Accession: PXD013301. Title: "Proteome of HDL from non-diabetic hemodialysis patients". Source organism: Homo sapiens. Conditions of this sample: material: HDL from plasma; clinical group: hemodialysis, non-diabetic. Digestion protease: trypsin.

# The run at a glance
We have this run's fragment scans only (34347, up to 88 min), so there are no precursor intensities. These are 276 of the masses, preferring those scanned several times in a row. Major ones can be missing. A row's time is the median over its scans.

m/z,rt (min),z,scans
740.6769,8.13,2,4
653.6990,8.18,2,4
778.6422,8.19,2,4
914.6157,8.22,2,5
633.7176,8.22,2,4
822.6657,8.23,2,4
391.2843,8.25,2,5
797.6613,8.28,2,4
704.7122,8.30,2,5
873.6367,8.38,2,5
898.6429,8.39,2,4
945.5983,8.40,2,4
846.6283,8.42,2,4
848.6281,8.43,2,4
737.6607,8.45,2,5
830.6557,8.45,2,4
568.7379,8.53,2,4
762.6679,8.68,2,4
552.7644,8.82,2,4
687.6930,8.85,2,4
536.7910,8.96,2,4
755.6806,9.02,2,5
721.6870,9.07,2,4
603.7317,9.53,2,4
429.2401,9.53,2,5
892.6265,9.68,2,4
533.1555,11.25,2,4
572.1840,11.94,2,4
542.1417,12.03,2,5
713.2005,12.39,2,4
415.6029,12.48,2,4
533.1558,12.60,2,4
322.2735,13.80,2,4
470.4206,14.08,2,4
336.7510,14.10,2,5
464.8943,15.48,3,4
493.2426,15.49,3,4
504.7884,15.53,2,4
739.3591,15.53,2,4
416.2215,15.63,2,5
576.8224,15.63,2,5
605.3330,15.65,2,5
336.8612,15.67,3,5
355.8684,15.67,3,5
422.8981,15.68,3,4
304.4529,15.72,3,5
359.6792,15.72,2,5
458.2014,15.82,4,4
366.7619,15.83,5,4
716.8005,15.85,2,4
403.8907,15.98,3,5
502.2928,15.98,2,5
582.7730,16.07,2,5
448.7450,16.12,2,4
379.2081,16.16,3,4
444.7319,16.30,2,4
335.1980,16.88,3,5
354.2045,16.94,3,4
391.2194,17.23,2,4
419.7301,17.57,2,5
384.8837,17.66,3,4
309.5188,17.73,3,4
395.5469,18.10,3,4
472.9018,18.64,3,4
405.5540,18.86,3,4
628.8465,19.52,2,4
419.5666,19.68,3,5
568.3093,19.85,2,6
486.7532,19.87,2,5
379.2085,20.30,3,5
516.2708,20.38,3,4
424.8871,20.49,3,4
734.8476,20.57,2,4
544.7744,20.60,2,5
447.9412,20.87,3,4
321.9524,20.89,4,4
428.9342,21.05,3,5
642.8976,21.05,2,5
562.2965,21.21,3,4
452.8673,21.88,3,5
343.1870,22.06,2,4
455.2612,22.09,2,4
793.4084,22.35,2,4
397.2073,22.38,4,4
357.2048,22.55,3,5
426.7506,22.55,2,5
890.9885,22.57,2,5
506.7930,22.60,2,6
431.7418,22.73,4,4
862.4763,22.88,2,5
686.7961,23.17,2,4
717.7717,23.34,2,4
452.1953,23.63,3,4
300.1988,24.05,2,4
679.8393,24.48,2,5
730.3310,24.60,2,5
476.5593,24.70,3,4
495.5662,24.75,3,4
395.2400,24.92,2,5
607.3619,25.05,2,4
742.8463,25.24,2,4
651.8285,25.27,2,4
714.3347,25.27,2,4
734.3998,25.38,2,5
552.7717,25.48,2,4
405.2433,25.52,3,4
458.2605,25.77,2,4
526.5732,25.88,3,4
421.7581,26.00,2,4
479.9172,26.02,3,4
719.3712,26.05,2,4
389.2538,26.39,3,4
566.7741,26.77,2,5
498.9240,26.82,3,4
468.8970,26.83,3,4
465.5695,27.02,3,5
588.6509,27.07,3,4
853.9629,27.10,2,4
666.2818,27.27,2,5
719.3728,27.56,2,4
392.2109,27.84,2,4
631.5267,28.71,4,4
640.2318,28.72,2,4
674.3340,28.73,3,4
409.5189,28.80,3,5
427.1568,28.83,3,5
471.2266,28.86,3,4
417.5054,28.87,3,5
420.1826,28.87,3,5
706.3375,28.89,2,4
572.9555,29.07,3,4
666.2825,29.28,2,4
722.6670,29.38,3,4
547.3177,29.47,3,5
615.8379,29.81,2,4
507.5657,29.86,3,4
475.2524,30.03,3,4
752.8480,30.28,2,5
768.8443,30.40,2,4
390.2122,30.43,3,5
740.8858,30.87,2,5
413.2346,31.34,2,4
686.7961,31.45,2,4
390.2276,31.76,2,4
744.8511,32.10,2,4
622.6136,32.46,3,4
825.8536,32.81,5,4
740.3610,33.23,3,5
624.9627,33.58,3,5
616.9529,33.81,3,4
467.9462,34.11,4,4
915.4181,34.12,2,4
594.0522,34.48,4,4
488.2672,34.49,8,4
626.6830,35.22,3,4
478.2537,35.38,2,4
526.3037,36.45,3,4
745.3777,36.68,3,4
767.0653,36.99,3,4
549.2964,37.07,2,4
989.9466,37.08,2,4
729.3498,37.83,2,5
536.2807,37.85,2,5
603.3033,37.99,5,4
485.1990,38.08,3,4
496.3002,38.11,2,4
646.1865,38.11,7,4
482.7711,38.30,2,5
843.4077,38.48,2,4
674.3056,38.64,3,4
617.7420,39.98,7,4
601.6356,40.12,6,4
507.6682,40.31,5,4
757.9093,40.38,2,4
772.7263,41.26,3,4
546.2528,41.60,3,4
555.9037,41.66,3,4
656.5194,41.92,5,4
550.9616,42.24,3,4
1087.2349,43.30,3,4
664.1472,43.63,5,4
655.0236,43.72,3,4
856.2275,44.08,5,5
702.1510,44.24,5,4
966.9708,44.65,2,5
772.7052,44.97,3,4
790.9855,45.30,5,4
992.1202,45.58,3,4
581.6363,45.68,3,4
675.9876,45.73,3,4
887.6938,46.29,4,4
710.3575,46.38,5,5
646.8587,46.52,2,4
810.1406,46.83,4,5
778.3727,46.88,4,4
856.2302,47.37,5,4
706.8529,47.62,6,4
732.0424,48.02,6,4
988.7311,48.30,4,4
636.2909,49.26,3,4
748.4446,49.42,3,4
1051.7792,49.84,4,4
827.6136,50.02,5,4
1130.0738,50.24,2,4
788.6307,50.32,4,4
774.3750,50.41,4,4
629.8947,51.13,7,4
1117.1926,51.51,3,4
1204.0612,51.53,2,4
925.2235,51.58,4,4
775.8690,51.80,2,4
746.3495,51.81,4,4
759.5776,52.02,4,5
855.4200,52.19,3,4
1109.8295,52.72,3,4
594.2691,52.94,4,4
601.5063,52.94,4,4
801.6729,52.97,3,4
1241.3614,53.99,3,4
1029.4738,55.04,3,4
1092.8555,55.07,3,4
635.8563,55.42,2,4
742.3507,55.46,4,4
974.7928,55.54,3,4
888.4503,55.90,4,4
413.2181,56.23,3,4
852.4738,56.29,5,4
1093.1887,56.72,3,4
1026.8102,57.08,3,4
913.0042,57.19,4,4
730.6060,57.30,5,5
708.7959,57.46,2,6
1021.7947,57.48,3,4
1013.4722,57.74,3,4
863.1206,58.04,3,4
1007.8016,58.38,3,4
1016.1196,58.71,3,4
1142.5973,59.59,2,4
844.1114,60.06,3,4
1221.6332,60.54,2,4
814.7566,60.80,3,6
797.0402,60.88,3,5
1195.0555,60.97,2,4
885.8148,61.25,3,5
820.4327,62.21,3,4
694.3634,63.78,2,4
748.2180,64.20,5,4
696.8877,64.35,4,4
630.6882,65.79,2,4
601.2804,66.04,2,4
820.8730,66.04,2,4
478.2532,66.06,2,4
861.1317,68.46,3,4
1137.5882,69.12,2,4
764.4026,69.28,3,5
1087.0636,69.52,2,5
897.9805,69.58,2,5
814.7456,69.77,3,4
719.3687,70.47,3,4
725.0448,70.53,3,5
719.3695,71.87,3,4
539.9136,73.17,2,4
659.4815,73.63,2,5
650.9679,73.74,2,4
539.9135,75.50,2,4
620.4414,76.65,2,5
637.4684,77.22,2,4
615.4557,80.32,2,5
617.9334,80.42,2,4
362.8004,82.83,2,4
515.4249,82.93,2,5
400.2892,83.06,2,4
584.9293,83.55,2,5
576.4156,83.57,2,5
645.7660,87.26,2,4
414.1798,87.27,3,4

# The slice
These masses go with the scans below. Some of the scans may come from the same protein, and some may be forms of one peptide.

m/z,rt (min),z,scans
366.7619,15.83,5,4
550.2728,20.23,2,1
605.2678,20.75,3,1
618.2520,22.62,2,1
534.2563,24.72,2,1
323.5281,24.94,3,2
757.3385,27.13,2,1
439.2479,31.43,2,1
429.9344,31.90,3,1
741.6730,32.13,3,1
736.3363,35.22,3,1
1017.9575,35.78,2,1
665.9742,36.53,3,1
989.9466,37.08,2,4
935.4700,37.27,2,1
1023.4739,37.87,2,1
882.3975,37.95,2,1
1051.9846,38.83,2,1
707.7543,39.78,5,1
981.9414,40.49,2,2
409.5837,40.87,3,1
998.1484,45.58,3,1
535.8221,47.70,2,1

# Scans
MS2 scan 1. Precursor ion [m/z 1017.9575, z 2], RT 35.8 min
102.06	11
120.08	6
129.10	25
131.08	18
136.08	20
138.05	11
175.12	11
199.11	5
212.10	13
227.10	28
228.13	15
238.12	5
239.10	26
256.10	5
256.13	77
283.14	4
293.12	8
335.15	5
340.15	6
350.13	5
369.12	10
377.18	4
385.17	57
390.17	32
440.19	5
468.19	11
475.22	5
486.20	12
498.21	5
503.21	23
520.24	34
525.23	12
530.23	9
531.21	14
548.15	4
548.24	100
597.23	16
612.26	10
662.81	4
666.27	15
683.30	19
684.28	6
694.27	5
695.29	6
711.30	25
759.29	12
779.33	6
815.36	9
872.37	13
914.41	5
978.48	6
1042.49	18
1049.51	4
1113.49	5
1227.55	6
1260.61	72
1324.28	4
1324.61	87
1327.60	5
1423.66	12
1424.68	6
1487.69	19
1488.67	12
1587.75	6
Candidates, best first:
1. [+57.0215]-TPEYYPNAGLIM[+15.9949]NYC[+57.0215]R | 0.70
2. something unlisted | 0.30
From: Apolipoprotein(a) (LPA, P08519), if the peptide is right
Peak identities: 102.06 [immonium E], 131.08 [a1], 136.08 [immonium Y], 175.12 [y1], 199.11 [internal-PE-CO], 212.10 [internal-PN], 227.10 [internal-PE], 228.13 [a2], 238.12 [b2-H2O], 256.13 [b2], 283.14 [internal-PNA], 335.15 [y2], 385.17 [b3], 390.17 [internal-PEY], 498.21 [y3], 520.24 [a4], 530.23 [b4-H2O], 548.24 [b4], 612.26 [y4], 662.81 [y11^2], 683.30 [a5], 711.30 [b5], 759.29 [y5], 872.37 [y6], 978.48 [y8-CH4SO], 1042.49 [y8], 1227.55 [y10], 1260.61 [y11-CH4SO], 1324.61 [y11], 1423.66 [b12], 1487.69 [y12]

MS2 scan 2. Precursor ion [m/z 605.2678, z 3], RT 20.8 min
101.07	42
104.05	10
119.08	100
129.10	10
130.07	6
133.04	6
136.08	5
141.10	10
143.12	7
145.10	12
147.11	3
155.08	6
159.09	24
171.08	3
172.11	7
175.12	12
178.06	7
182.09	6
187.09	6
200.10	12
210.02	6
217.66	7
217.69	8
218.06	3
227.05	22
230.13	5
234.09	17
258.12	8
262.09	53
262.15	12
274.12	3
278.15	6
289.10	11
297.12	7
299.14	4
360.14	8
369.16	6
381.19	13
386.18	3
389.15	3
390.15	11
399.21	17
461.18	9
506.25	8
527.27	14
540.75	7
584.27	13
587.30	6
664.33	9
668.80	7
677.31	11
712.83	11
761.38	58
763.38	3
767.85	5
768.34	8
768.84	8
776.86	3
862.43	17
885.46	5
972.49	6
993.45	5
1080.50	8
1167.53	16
Candidates, best first:
1. TC[+57.0215]QAWSSMTPHQHSR | 0.99
From: Apolipoprotein(a) (LPA, P08519) (or a close relative)
Peak identities: 101.07 [immonium Q], 104.05 [immonium M], 133.04 [immonium C(cam)], 159.09 [immonium W], 172.11 [internal-QA-CO], 175.12 [y1], 200.10 [internal-QA], 230.13 [internal-AW-CO], 234.09 [a2], 258.12 [internal-AW], 262.09 [b2], 262.15 [y2], 274.12 [internal-WS], 289.10 [internal-C[+57.0215]Q], 360.14 [internal-C[+57.0215]QA], 381.19 [y6^2], 390.15 [b3], 399.21 [y3], 461.18 [b4], 527.27 [y4], 540.75 [y9^2], 584.27 [y10^2], 664.33 [y5], 668.80 [y11-NH3^2], 677.31 [y11^2], 712.83 [y12^2], 761.38 [y6], 767.85 [y13-H2O^2], 768.34 [y13-NH3^2], 768.84 [y13-NH3^2 M+1], 776.86 [y13^2], 862.43 [y7], 1080.50 [y9], 1167.53 [y10]

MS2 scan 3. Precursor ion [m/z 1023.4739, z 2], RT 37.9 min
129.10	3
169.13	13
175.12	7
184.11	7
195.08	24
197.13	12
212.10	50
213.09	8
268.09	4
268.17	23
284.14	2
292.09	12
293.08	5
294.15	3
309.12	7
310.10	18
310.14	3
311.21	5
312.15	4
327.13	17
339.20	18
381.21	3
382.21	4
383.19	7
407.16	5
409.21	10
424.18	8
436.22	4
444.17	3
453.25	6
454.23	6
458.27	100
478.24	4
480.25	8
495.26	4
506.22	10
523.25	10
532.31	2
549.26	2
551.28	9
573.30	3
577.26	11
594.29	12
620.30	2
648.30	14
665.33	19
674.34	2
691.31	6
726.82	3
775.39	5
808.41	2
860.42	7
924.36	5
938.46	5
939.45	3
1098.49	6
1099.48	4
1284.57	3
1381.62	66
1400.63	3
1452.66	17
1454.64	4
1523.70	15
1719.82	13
Candidates, best first:
1. NPDPVAAPWC[+57.0215]YTTDPSVR | 0.99
From: Apolipoprotein(a) (LPA, P08519)
Peak identities: 169.13 [internal-PV-CO], 175.12 [y1], 184.11 [a2], 195.08 [b2-NH3], 197.13 [internal-PV], 212.10 [b2], 213.09 [internal-PD], 268.17 [internal-PVA], 284.14 [internal-PW], 309.12 [b3-H2O], 310.10 [b3-NH3], 310.14 [internal-PDP], 312.15 [internal-DPV], 327.13 [b3], 339.20 [internal-PVAA], 383.19 [internal-DPVA], 407.16 [b4-NH3], 409.21 [internal-PDPV], 424.18 [b4], 444.17 [internal-PWC[+57.0215]], 458.27 [y4], 480.25 [internal-PDPVA], 495.26 [a5], 506.22 [b5-NH3], 523.25 [b5], 551.28 [internal-PDPVAA], 573.30 [y5], 577.26 [b6-NH3], 594.29 [b6], 648.30 [b7-NH3], 665.33 [b7], 674.34 [y6], 691.31 [y11^2], 775.39 [y7], 860.42 [y15^2], 938.46 [y8], 1098.49 [y9], 1284.57 [y10], 1381.62 [y11], 1452.66 [y12], 1523.70 [y13], 1719.82 [y15]

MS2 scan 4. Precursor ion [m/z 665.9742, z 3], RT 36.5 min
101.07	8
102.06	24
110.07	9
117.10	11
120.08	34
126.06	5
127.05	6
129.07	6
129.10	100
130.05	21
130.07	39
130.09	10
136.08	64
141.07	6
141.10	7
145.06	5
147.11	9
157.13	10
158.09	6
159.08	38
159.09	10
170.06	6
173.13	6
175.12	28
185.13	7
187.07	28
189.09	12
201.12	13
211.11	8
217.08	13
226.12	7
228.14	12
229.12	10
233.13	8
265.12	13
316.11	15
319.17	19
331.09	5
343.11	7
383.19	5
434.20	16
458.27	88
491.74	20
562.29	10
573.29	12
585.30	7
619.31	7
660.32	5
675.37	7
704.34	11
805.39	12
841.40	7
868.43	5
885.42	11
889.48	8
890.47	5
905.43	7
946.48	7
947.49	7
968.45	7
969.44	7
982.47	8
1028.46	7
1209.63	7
Candidates, best first:
1. DAEIRPWC[+57.0215]YTMDPSVR | 0.99
From: Apolipoprotein(a) (LPA, P08519)
Peak identities: 102.06 [immonium E], 136.08 [immonium Y], 158.09 [y1-NH3], 159.08 [a2], 159.09 [immonium W], 175.12 [y1], 187.07 [b2], 316.11 [b3], 458.27 [y4], 573.29 [y5], 585.30 [b5], 704.34 [y6], 805.39 [y7], 868.43 [b7], 905.43 [y14^2], 968.45 [y8], 1028.46 [b8]

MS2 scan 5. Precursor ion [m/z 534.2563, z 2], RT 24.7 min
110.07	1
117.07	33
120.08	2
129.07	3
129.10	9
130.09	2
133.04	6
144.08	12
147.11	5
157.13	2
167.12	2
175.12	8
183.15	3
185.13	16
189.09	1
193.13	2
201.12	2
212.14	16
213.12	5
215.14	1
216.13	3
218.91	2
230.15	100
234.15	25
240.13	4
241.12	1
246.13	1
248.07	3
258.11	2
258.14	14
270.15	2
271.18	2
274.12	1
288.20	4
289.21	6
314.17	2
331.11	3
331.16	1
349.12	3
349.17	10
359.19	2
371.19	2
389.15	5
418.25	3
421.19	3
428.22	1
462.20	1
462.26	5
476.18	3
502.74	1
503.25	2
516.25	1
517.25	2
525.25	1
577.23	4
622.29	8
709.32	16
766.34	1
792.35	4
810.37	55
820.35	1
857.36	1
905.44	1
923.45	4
Candidates, best first:
1. [+57.0215]-SLTSC[+57.0215]LDSK | 0.80
2. something unlisted | 0.20
From: Apolipoprotein M (APOM, O95445), if the peptide is right
Peak identities: 117.07 [a1], 129.10 [y1-H2O], 130.09 [y1-NH3], 133.04 [immonium C(cam)], 147.11 [y1], 189.09 [internal-TS], 215.14 [internal-LT], 216.13 [y2-H2O], 230.15 [a2], 234.15 [y2], 240.13 [b2-H2O], 246.13 [internal-C[+57.0215]L-CO], 248.07 [internal-SC[+57.0215]], 258.14 [b2], 274.12 [internal-C[+57.0215]L], 331.11 [internal-TSC[+57.0215]-H2O], 331.16 [y3-H2O], 349.12 [internal-TSC[+57.0215]], 349.17 [y3], 359.19 [b3], 389.15 [internal-C[+57.0215]LD], 428.22 [b4-H2O], 462.20 [internal-LTSC[+57.0215]], 462.26 [y4], 476.18 [internal-SC[+57.0215]LD], 525.25 [prec-H2O^2], 622.29 [y5], 709.32 [y6], 792.35 [y7-H2O], 810.37 [y7], 905.44 [y8-H2O], 923.45 [y8]

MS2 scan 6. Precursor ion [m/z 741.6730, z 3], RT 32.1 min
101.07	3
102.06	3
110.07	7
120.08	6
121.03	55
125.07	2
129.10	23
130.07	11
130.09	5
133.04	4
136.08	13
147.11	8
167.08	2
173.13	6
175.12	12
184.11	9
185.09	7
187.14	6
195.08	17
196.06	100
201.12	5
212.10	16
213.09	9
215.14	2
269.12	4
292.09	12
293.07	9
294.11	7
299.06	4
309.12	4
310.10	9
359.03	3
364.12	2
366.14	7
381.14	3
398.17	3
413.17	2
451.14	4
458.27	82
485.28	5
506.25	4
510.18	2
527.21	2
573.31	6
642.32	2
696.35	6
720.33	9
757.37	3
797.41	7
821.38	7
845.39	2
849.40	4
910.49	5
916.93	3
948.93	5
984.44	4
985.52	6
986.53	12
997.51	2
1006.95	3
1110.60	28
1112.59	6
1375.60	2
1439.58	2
Against scan 4, the neutral mass is about 227.10 Da heavier. The peaks in common include scan 4's y1, y4 and y5.
Candidates, best first:
1. NPDAEIRPWC[+57.0215]YTM[+15.9949]DPSVR | 0.99
From: Apolipoprotein(a) (LPA, P08519)
Peak identities: 102.06 [immonium E], 133.04 [immonium C(cam)], 136.08 [immonium Y], 175.12 [y1], 184.11 [a2], 195.08 [b2-NH3], 212.10 [b2], 309.12 [b3-H2O], 310.10 [b3-NH3], 364.12 [internal-TM[+15.9949]D], 381.14 [b4-NH3], 398.17 [b4], 413.17 [internal-PDAE], 458.27 [y4], 510.18 [b5-NH3], 527.21 [b5], 573.31 [y5], 720.33 [y6], 821.38 [y7], 948.93 [y15^2], 984.44 [y8]

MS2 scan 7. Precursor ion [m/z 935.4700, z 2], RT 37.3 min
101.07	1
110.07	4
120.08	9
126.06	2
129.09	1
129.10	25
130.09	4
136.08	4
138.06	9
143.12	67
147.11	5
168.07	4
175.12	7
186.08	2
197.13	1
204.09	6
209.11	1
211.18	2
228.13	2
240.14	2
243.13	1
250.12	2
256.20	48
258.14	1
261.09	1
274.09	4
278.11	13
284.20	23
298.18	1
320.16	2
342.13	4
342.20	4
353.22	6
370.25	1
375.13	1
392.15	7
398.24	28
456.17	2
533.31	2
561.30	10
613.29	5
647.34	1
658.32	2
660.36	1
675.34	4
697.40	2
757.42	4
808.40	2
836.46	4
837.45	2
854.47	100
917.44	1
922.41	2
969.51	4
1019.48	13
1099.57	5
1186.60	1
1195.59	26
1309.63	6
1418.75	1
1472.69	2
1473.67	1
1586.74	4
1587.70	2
Candidates, best first:
1. [+57.0215]-LLNYNPEDPPGSEVLR | 0.75
2. something unlisted | 0.25
From: Serum paraoxonase/lactonase 3 (PON3, Q15166), if the peptide is right
Peak identities: 136.08 [immonium Y], 143.12 [a1], 175.12 [y1], 228.13 [internal-LN], 250.12 [internal-NY-CO], 256.20 [a2], 278.11 [internal-NY], 284.20 [b2], 342.13 [internal-PED], 342.20 [internal-EVL], 370.25 [a3], 392.15 [internal-NYN], 398.24 [b3], 456.17 [internal-NPED], 561.30 [b4], 658.32 [b5-NH3], 660.36 [y6], 675.34 [b5], 757.42 [y7], 836.46 [y8-H2O], 837.45 [y8-NH3], 854.47 [y8], 1195.59 [y11], 1309.63 [y12], 1472.69 [y13], 1586.74 [y14]

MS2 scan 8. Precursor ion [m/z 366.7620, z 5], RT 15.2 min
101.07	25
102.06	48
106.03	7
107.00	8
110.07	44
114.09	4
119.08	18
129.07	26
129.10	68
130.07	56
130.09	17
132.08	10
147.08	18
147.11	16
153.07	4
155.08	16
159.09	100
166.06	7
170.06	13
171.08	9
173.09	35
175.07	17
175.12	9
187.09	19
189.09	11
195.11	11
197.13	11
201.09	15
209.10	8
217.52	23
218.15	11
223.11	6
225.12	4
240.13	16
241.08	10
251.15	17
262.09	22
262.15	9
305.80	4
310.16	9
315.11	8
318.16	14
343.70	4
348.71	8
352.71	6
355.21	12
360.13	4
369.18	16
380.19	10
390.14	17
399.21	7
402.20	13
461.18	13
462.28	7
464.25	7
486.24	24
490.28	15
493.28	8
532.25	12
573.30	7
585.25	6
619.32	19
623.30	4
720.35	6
Against scan 2, this peptide measures about 15.99 Da heavier. The peaks in common include scan 2's b2, b3, b4, y1, y2 and y3.
Candidates, best first:
1. TC[+57.0215]QAWSSM[+15.9949]TPHQHSR | 0.90
From: Apolipoprotein(a) (LPA, P08519) (or a close relative)
Peak identities: 101.07 [immonium Q], 110.07 [immonium H], 159.09 [immonium W], 175.12 [y1], 262.09 [b2], 262.15 [y2], 360.13 [internal-C[+57.0215]QA], 390.14 [b3], 399.21 [y3], 461.18 [b4]

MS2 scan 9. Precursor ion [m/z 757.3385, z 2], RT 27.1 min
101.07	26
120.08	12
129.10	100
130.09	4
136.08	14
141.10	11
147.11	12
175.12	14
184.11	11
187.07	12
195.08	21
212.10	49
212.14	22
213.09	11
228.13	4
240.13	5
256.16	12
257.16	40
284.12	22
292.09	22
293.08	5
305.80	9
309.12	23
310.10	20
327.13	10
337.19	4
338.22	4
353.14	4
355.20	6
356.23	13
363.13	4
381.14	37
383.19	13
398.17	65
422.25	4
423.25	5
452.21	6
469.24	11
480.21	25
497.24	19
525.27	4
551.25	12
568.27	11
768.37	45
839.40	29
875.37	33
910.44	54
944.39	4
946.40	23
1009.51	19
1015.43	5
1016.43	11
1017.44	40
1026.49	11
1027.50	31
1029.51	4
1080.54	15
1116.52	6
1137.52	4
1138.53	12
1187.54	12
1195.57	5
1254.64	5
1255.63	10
Candidates, best first:
1. NPDAVAAP[+15.9949]YC[+57.0215]YTR | 0.70
2. something unlisted | 0.30
From: Apolipoprotein(a) (LPA, P08519), if the peptide is right
Peak identities: 136.08 [immonium Y], 175.12 [y1], 184.11 [a2], 195.08 [b2-NH3], 212.10 [b2], 284.12 [internal-PDA], 309.12 [b3-H2O], 310.10 [b3-NH3], 327.13 [b3], 355.20 [internal-VAAP[+15.9949]], 381.14 [b4-NH3], 383.19 [internal-PDAV], 398.17 [b4], 469.24 [a5], 480.21 [b5-NH3], 497.24 [b5], 525.27 [internal-PDAVAA], 551.25 [b6-NH3], 568.27 [b6], 875.37 [y6], 946.40 [y7], 1017.44 [y8], 1116.52 [y9], 1187.54 [y10]

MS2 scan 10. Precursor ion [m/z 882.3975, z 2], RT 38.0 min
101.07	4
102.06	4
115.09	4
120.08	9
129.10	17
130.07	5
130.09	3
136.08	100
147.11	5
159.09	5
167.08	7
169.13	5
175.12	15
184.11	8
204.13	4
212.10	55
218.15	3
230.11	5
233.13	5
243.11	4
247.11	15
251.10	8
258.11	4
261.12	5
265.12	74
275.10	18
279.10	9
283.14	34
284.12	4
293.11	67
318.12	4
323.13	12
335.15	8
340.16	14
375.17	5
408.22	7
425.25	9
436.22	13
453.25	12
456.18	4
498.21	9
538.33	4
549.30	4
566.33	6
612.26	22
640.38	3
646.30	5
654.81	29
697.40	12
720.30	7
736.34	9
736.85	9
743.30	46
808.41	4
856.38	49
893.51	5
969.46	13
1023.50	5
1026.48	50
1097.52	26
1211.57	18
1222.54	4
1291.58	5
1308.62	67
Candidates, best first:
1. EYYPNAGLIMNYC[+57.0215]R | 0.99
From: Apolipoprotein(a) (LPA, P08519)
Peak identities: 102.06 [a1], 136.08 [immonium Y], 175.12 [y1], 184.11 [internal-PN-CO], 212.10 [internal-PN], 233.13 [internal-YP-CO], 243.11 [internal-NAG], 261.12 [internal-YP], 265.12 [a2], 275.10 [b2-H2O], 283.14 [internal-PNA], 293.11 [b2], 318.12 [y2-NH3], 335.15 [y2], 340.16 [internal-PNAG], 375.17 [internal-YPN], 453.25 [internal-PNAGL], 456.18 [b3], 498.21 [y3], 566.33 [internal-PNAGLI], 612.26 [y4], 646.30 [y11-NH3^2], 654.81 [y11^2], 720.30 [b6-H2O], 736.34 [y12^2], 736.85 [y12^2 M+1], 743.30 [y5], 856.38 [y6], 969.46 [y7], 1026.48 [y8], 1097.52 [y9], 1211.57 [y10], 1291.58 [y11-NH3], 1308.62 [y11]

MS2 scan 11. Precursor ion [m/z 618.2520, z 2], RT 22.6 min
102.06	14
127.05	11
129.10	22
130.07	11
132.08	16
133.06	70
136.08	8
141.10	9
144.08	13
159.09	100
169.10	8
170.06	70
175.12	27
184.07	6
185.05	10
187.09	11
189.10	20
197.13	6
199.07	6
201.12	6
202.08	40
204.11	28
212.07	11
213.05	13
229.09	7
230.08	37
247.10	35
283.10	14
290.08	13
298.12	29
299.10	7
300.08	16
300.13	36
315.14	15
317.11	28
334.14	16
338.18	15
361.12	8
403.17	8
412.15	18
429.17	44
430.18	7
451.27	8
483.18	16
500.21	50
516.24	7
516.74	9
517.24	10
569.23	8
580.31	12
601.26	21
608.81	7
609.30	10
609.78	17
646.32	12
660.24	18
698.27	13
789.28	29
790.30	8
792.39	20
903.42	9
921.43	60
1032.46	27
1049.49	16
Candidates, best first:
1. [+57.0215]-NQEAC[+57.0215]ELSNN | 0.70
2. something unlisted | 0.30
From: Apolipoprotein M (APOM, O95445), if the peptide is right
Peak identities: 102.06 [immonium E], 133.06 [y1], 144.08 [a1], 229.09 [y2-H2O], 230.08 [y2-NH3], 247.10 [y2], 283.10 [b2-NH3], 300.13 [b2], 317.11 [y3-NH3], 334.14 [y3], 361.12 [internal-EAC[+57.0215]], 403.17 [internal-C[+57.0215]EL], 412.15 [b3-NH3], 429.17 [b3], 483.18 [b4-NH3], 500.21 [b4], 660.24 [b5], 789.28 [b6], 790.30 [y7-NH3]

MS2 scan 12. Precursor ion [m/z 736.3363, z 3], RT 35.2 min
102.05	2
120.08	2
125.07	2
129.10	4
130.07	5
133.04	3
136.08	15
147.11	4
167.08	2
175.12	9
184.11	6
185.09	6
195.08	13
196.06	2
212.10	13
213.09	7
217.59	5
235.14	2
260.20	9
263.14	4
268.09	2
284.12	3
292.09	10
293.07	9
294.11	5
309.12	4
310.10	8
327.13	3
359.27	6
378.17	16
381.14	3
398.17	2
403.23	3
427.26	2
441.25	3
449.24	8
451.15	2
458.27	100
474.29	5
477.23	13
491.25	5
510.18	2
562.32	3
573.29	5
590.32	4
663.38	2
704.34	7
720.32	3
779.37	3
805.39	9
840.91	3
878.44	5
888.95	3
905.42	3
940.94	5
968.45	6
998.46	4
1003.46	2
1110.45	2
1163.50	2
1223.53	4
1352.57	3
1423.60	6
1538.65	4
Compared with scan 6, the neutral mass is about 16.01 Da lighter. The peaks in common include that scan's b2, b4, y1, y4 and y5. Shifted by that mass, divided by the ion's charge: scan 6's y7 to 805.39, y8 to 968.45, y15^2 to 940.94.
Candidates, best first:
1. NPDAEIRPWC[+57.0215]YTMDPSVR | 0.99
From: Apolipoprotein(a) (LPA, P08519)
Peak identities: 102.05 [immonium E], 133.04 [immonium C(cam)], 136.08 [immonium Y], 167.08 [internal-PS-H2O], 175.12 [y1], 184.11 [a2], 185.09 [internal-PS], 195.08 [b2-NH3], 212.10 [b2], 213.09 [internal-PD], 284.12 [internal-PDA], 309.12 [b3-H2O], 310.10 [b3-NH3], 327.13 [b3], 381.14 [b4-NH3], 398.17 [b4], 441.25 [y4-NH3], 458.27 [y4], 510.18 [b5-NH3], 573.29 [y5], 704.34 [y6], 779.37 [b7-NH3], 805.39 [y7], 840.91 [y13^2], 905.42 [y14^2], 940.94 [y15^2], 968.45 [y8], 998.46 [y16^2]

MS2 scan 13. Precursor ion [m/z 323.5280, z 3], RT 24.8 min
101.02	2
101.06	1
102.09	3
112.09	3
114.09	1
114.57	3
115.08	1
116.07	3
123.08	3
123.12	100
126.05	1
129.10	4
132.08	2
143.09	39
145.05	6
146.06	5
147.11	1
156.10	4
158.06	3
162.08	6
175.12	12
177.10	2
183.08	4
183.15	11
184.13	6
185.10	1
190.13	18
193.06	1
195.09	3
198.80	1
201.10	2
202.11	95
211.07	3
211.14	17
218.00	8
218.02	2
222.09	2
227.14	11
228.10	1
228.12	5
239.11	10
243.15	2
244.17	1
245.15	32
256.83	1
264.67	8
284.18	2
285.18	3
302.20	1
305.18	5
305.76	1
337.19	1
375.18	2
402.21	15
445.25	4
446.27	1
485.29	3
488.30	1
Candidates, best first: no confident match

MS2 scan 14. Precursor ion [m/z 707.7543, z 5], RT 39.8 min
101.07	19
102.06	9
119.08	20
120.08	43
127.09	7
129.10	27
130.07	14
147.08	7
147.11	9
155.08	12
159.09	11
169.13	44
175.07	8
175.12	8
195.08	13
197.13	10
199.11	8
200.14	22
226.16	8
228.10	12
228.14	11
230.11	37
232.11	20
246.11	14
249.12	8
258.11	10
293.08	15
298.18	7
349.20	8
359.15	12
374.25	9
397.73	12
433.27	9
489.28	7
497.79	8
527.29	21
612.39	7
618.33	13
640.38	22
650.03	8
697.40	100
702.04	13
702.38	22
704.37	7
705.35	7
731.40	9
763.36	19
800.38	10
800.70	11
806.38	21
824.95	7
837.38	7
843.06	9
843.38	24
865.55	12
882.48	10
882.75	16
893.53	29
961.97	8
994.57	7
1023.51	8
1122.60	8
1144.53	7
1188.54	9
Candidates, best first: no peptide assigned

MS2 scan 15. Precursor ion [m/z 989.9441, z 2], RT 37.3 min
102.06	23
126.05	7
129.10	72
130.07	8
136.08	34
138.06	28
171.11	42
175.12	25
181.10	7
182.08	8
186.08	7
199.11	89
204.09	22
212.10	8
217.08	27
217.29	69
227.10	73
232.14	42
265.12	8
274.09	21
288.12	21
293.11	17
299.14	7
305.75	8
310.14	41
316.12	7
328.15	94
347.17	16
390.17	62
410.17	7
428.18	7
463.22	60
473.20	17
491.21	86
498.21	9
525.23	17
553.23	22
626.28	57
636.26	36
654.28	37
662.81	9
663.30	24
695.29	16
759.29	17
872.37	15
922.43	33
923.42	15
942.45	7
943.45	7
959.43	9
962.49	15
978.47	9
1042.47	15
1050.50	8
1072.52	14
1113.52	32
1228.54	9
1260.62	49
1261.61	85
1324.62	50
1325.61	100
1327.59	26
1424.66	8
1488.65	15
Candidates, best first:
1. TPEYYPN[+0.9840]AGLIM[+15.9949]NYC[+57.0215]R | 0.80
2. TPEYYPNAGLIM[+15.9949]NYC[+57.0215]R picked at isotope +1 | 0.10
From: Apolipoprotein(a) (LPA, P08519)
Peak identities under the best match: 102.06 [immonium E], 136.08 [immonium Y], 171.11 [a2], 175.12 [y1], 181.10 [b2-H2O], 199.11 [b2], 227.10 [internal-PE], 265.12 [internal-EY-CO], 293.11 [internal-EY], 310.14 [b3-H2O], 328.15 [b3], 390.17 [internal-PEY], 463.22 [a4], 473.20 [b4-H2O], 491.21 [b4], 498.21 [y3], 553.23 [internal-PEYY], 626.28 [a5], 636.26 [b5-H2O], 654.28 [b5], 663.30 [y11^2], 759.29 [y5], 872.37 [y6], 1113.52 [y9], 1228.54 [y10], 1325.61 [y11], 1424.66 [y12-CH4SO], 1488.65 [y12]

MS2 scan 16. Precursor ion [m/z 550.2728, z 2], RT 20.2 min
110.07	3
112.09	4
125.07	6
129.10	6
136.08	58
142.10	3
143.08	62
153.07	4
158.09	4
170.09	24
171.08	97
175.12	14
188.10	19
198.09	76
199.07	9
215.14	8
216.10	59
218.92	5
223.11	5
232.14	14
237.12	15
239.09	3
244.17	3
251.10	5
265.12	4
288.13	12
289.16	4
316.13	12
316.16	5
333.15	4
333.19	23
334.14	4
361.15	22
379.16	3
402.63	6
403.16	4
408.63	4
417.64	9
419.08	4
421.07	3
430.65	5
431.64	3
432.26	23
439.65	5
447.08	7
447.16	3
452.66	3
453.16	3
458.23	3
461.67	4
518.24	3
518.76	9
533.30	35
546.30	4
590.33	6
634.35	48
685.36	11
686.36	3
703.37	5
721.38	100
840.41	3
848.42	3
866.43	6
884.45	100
Candidates, best first:
1. [+57.0215]-GTYSTTVTGR | 0.70
2. something unlisted | 0.30
From: Apolipoprotein(a) (LPA, P08519), if the peptide is right
Peak identities: 112.09 [immonium R-NH3], 136.08 [immonium Y], 158.09 [y1-NH3], 175.12 [y1], 188.10 [a2], 198.09 [b2-H2O], 216.10 [b2], 223.11 [internal-YS-CO], 232.14 [y2], 237.12 [internal-TY-CO], 251.10 [internal-YS], 265.12 [internal-TY], 316.16 [y3-NH3], 333.19 [y3], 361.15 [b3-H2O], 379.16 [b3], 432.26 [y4], 533.30 [y5], 634.35 [y6], 703.37 [y7-H2O], 721.38 [y7], 866.43 [y8-H2O], 884.45 [y8]

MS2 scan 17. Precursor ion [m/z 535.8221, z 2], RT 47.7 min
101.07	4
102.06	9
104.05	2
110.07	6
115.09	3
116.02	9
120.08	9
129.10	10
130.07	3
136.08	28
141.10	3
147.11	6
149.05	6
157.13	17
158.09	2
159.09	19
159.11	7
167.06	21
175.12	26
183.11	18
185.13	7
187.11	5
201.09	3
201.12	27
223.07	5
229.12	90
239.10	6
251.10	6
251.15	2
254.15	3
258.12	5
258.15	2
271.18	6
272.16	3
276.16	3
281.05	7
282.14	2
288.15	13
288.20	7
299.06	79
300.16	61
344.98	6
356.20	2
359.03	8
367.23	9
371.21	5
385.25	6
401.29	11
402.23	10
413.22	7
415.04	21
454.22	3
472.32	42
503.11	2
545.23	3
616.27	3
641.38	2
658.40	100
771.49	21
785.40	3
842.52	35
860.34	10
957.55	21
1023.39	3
Candidates, best first:
1. LDALWALLR | 0.99
From: Anthrax toxin receptor 2 (ANTXR2, P58335)
Peak identities: 157.13 [internal-AL-CO], 158.09 [y1-NH3], 159.09 [immonium W], 175.12 [y1], 185.13 [internal-AL], 201.12 [a2], 229.12 [b2], 258.12 [internal-WA], 271.18 [y2-NH3], 272.16 [a3], 282.14 [b3-H2O], 288.20 [y2], 300.16 [b3], 401.29 [y3], 472.32 [y4], 641.38 [y5-NH3], 658.40 [y5], 771.49 [y6], 842.52 [y7], 957.55 [y8]

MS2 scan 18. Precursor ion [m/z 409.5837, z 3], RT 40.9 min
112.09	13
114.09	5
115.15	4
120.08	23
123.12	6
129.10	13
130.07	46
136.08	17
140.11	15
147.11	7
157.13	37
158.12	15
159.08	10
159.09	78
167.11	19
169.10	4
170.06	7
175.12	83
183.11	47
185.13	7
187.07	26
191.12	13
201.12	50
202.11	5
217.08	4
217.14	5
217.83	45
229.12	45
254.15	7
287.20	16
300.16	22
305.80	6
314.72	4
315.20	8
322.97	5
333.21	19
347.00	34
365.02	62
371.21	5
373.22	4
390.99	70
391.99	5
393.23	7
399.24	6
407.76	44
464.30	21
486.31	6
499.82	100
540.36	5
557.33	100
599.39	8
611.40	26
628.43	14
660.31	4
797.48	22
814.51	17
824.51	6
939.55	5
Against scan 17, this peptide measures about 156.10 Da heavier. Shared peaks include scan 17's b2, b3 and y1. Shifted by that mass: scan 17's y4 to 628.43 (y5 here), y5 to 814.51 (y6 here).
Candidates, best first:
1. LDALWALLRR | 0.99
From: Anthrax toxin receptor 2 (ANTXR2, P58335)
Peak identities: 112.09 [immonium R-NH3], 157.13 [internal-AL-CO], 159.08 [internal-DA-CO], 159.09 [immonium W], 175.12 [y1], 185.13 [internal-AL], 187.07 [internal-DA], 201.12 [a2], 229.12 [b2], 300.16 [b3], 314.72 [y5^2], 371.21 [internal-ALW], 399.24 [y6-NH3^2], 407.76 [y6^2], 464.30 [y7^2], 499.82 [y8^2], 540.36 [y4-NH3], 557.33 [y9^2], 611.40 [y5-NH3], 628.43 [y5], 797.48 [y6-NH3], 814.51 [y6]

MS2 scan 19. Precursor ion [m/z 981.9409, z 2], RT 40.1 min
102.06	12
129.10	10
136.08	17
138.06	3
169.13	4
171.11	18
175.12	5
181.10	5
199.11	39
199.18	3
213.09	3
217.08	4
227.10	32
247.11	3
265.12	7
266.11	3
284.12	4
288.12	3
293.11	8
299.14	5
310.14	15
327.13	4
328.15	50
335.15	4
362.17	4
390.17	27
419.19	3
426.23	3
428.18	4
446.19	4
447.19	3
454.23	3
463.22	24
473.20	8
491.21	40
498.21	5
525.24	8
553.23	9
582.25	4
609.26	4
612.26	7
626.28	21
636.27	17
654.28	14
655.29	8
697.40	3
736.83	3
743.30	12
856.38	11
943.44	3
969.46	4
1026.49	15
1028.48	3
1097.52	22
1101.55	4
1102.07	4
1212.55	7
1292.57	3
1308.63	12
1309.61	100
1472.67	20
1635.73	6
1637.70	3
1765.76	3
Compared with scan 10, this peptide measures about 199.09 Da heavier. Recurring here: scan 10's y2, y3, y4, y5, y6, y7, y8 and y9.
Candidates, best first:
1. TPEYYPN[+0.9840]AGLIMNYC[+57.0215]R | 0.99
From: Apolipoprotein(a) (LPA, P08519)
Peak identities: 102.06 [immonium E], 136.08 [immonium Y], 171.11 [a2], 175.12 [y1], 181.10 [b2-H2O], 199.11 [b2], 213.09 [internal-PN[+0.9840]], 227.10 [internal-PE], 265.12 [internal-EY-CO], 284.12 [internal-PN[+0.9840]A], 293.11 [internal-EY], 299.14 [internal-YY-CO], 310.14 [b3-H2O], 327.13 [internal-YY], 328.15 [b3], 335.15 [y2], 390.17 [internal-PEY], 447.19 [internal-YPN[+0.9840]A], 454.23 [internal-PN[+0.9840]AGL], 463.22 [a4], 473.20 [b4-H2O], 491.21 [b4], 498.21 [y3], 553.23 [internal-PEYY], 612.26 [y4], 626.28 [a5], 636.27 [b5-H2O], 654.28 [b5], 736.83 [y12^2], 743.30 [y5], 856.38 [y6], 969.46 [y7], 1026.49 [y8], 1097.52 [y9], 1212.55 [y10], 1292.57 [y11-NH3], 1309.61 [y11], 1472.67 [y12], 1635.73 [y13]

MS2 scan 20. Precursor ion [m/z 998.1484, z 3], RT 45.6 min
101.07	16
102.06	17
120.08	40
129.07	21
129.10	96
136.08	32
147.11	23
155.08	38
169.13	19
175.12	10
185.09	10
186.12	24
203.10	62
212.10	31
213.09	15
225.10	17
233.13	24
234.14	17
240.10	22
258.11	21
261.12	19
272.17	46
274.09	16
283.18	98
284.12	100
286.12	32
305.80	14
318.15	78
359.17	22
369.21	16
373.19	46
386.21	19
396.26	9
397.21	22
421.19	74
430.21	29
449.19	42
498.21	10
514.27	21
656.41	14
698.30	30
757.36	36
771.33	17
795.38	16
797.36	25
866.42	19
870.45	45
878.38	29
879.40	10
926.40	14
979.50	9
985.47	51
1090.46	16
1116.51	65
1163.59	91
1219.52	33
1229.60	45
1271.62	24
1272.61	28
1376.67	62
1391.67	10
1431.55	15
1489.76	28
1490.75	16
Candidates, best first:
1. YPGMPNFAPDEPGKIFLMDLNEQNPR picked at isotope +2 | 0.99
From: Serum paraoxonase/lactonase 3 (PON3, Q15166)
Peak identities: 101.07 [immonium Q], 102.06 [immonium E], 120.08 [immonium F], 136.08 [immonium Y], 175.12 [y1], 233.13 [a2], 261.12 [b2], 272.17 [y2], 283.18 [internal-PGK], 284.12 [internal-APD], 286.12 [internal-PGM], 318.15 [b3], 359.17 [internal-PNF], 386.21 [y3], 396.26 [internal-PGKI], 421.19 [a4], 430.21 [internal-PNFA], 449.19 [b4], 514.27 [y4], 656.41 [internal-PGKIFL], 757.36 [y6], 870.45 [y7], 878.38 [b8], 985.47 [y8], 1090.46 [b10], 1116.51 [y9], 1219.52 [b11], 1229.60 [y10], 1271.62 [y22^2], 1376.67 [y11], 1489.76 [y12]

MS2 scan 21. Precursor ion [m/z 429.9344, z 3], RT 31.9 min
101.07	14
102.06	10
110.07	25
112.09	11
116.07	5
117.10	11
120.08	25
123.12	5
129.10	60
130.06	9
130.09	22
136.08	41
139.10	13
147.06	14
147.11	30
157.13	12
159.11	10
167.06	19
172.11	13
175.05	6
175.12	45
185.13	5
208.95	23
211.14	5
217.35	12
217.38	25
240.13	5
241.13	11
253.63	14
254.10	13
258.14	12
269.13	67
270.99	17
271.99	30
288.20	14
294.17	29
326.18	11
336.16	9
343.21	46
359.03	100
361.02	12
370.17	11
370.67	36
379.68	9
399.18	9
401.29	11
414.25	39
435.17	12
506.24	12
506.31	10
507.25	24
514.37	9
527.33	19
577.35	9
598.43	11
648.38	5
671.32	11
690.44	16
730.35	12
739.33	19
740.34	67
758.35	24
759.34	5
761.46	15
Candidates, best first:
1. LAHALLAALAPAR | 0.99
From: Sonic hedgehog protein (SHH, Q15465)
Peak identities: 110.07 [immonium H], 112.09 [immonium R-NH3], 157.13 [a2], 172.11 [y3^2], 175.12 [y1], 185.13 [b2], 326.18 [y3-NH3], 343.21 [y3], 414.25 [y4], 506.31 [b5], 527.33 [y5], 690.44 [b7], 761.46 [b8]

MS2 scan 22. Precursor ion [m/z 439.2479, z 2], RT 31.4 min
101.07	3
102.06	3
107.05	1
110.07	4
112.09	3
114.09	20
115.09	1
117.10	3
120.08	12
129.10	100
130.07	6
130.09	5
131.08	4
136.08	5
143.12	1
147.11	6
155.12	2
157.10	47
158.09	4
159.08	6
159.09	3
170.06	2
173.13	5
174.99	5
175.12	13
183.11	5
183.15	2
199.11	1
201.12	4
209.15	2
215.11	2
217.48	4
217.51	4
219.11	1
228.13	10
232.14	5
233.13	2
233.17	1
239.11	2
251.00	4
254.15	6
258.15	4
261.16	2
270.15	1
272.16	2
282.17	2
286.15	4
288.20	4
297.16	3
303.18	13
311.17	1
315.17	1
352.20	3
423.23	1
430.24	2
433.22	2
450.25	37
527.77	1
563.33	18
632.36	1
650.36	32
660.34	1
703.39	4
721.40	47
Candidates, best first:
1. GVASLFAGR | 0.99
From: Cartilage acidic protein 1 (CRTAC1, Q9NQ79)
Peak identities: 112.09 [immonium R-NH3], 120.08 [immonium F], 129.10 [a2], 131.08 [internal-AS-CO], 157.10 [b2], 158.09 [y1-NH3], 159.08 [internal-AS], 173.13 [internal-SL-CO], 175.12 [y1], 183.11 [internal-SL-H2O], 201.12 [internal-SL], 215.11 [y2-NH3], 219.11 [internal-FA], 228.13 [b3], 232.14 [y2], 233.17 [internal-LF-CO], 254.15 [internal-ASL-H2O], 258.15 [internal-VAS], 261.16 [internal-LF], 272.16 [internal-ASL], 282.17 [y5^2], 286.15 [y3-NH3], 297.16 [b4-H2O], 303.18 [y3], 315.17 [b4], 352.20 [y7-H2O^2], 430.24 [prec-H2O^2], 433.22 [y4-NH3], 450.25 [y4], 563.33 [y5], 632.36 [y6-H2O], 650.36 [y6], 721.40 [y7]

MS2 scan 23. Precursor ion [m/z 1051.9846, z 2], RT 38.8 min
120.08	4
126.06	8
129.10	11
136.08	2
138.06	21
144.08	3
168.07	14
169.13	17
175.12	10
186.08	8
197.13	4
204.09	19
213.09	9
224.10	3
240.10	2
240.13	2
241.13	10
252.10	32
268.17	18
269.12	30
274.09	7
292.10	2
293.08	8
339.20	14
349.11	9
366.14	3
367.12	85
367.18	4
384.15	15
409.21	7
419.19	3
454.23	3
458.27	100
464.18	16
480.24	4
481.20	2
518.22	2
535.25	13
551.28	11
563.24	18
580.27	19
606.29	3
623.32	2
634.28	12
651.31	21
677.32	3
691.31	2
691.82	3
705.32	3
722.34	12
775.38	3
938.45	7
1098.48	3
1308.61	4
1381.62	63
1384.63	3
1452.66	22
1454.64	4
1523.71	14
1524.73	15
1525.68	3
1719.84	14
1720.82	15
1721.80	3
Candidates, best first: no reliable match

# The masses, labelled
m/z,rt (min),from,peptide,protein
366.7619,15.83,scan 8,TC[+57.0215]QAWSSM[+15.9949]TPHQHSR,LPA (or a close relative)
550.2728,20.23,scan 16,[+57.0215]-GTYSTTVTGR (uncertain),"LPA, if the peptide is right"
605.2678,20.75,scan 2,TC[+57.0215]QAWSSMTPHQHSR,LPA (or a close relative)
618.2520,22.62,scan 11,[+57.0215]-NQEAC[+57.0215]ELSNN (uncertain),"APOM, if the peptide is right"
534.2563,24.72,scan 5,[+57.0215]-SLTSC[+57.0215]LDSK (uncertain),"APOM, if the peptide is right"
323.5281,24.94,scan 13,no label,-
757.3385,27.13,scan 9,NPDAVAAP[+15.9949]YC[+57.0215]YTR (uncertain),"LPA, if the peptide is right"
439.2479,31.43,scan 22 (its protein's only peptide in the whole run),GVASLFAGR,CRTAC1 (rests on one peptide)
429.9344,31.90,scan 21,LAHALLAALAPAR,SHH
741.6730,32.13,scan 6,NPDAEIRPWC[+57.0215]YTM[+15.9949]DPSVR,LPA
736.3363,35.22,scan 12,NPDAEIRPWC[+57.0215]YTMDPSVR,LPA
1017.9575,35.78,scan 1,[+57.0215]-TPEYYPNAGLIM[+15.9949]NYC[+57.0215]R (uncertain),"LPA, if the peptide is right"
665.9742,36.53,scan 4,DAEIRPWC[+57.0215]YTMDPSVR,LPA
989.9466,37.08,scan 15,TPEYYPN[+0.9840]AGLIM[+15.9949]NYC[+57.0215]R (uncertain),LPA
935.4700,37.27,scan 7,[+57.0215]-LLNYNPEDPPGSEVLR (uncertain),"PON3, if the peptide is right"
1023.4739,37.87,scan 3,NPDPVAAPWC[+57.0215]YTTDPSVR,LPA
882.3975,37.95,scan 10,EYYPNAGLIMNYC[+57.0215]R,LPA
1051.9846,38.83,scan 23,no label,-
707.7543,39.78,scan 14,no label,-
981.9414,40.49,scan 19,TPEYYPN[+0.9840]AGLIMNYC[+57.0215]R,LPA
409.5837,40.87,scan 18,LDALWALLRR,ANTXR2
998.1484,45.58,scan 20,YPGMPNFAPDEPGKIFLMDLNEQNPR picked at isotope +2,PON3
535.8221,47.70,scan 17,LDALWALLR,ANTXR2

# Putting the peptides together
- Scans 2, 3, 4, 6, 8, 10, 12, 15 and 19: 6 peptides of Apolipoprotein(a) (LPA, P08519). These scans cover residues 177-192, 991-1008, 1074-1088 and 1105-1122 of its 2040 residues. 1 of the peptides could also come from a close relative. Scans 1, 9 and 16 may belong here too.
- Scans 17 and 18: 2 peptides of Anthrax toxin receptor 2 (ANTXR2, P58335). These scans cover residues 452-461 of its 489 residues.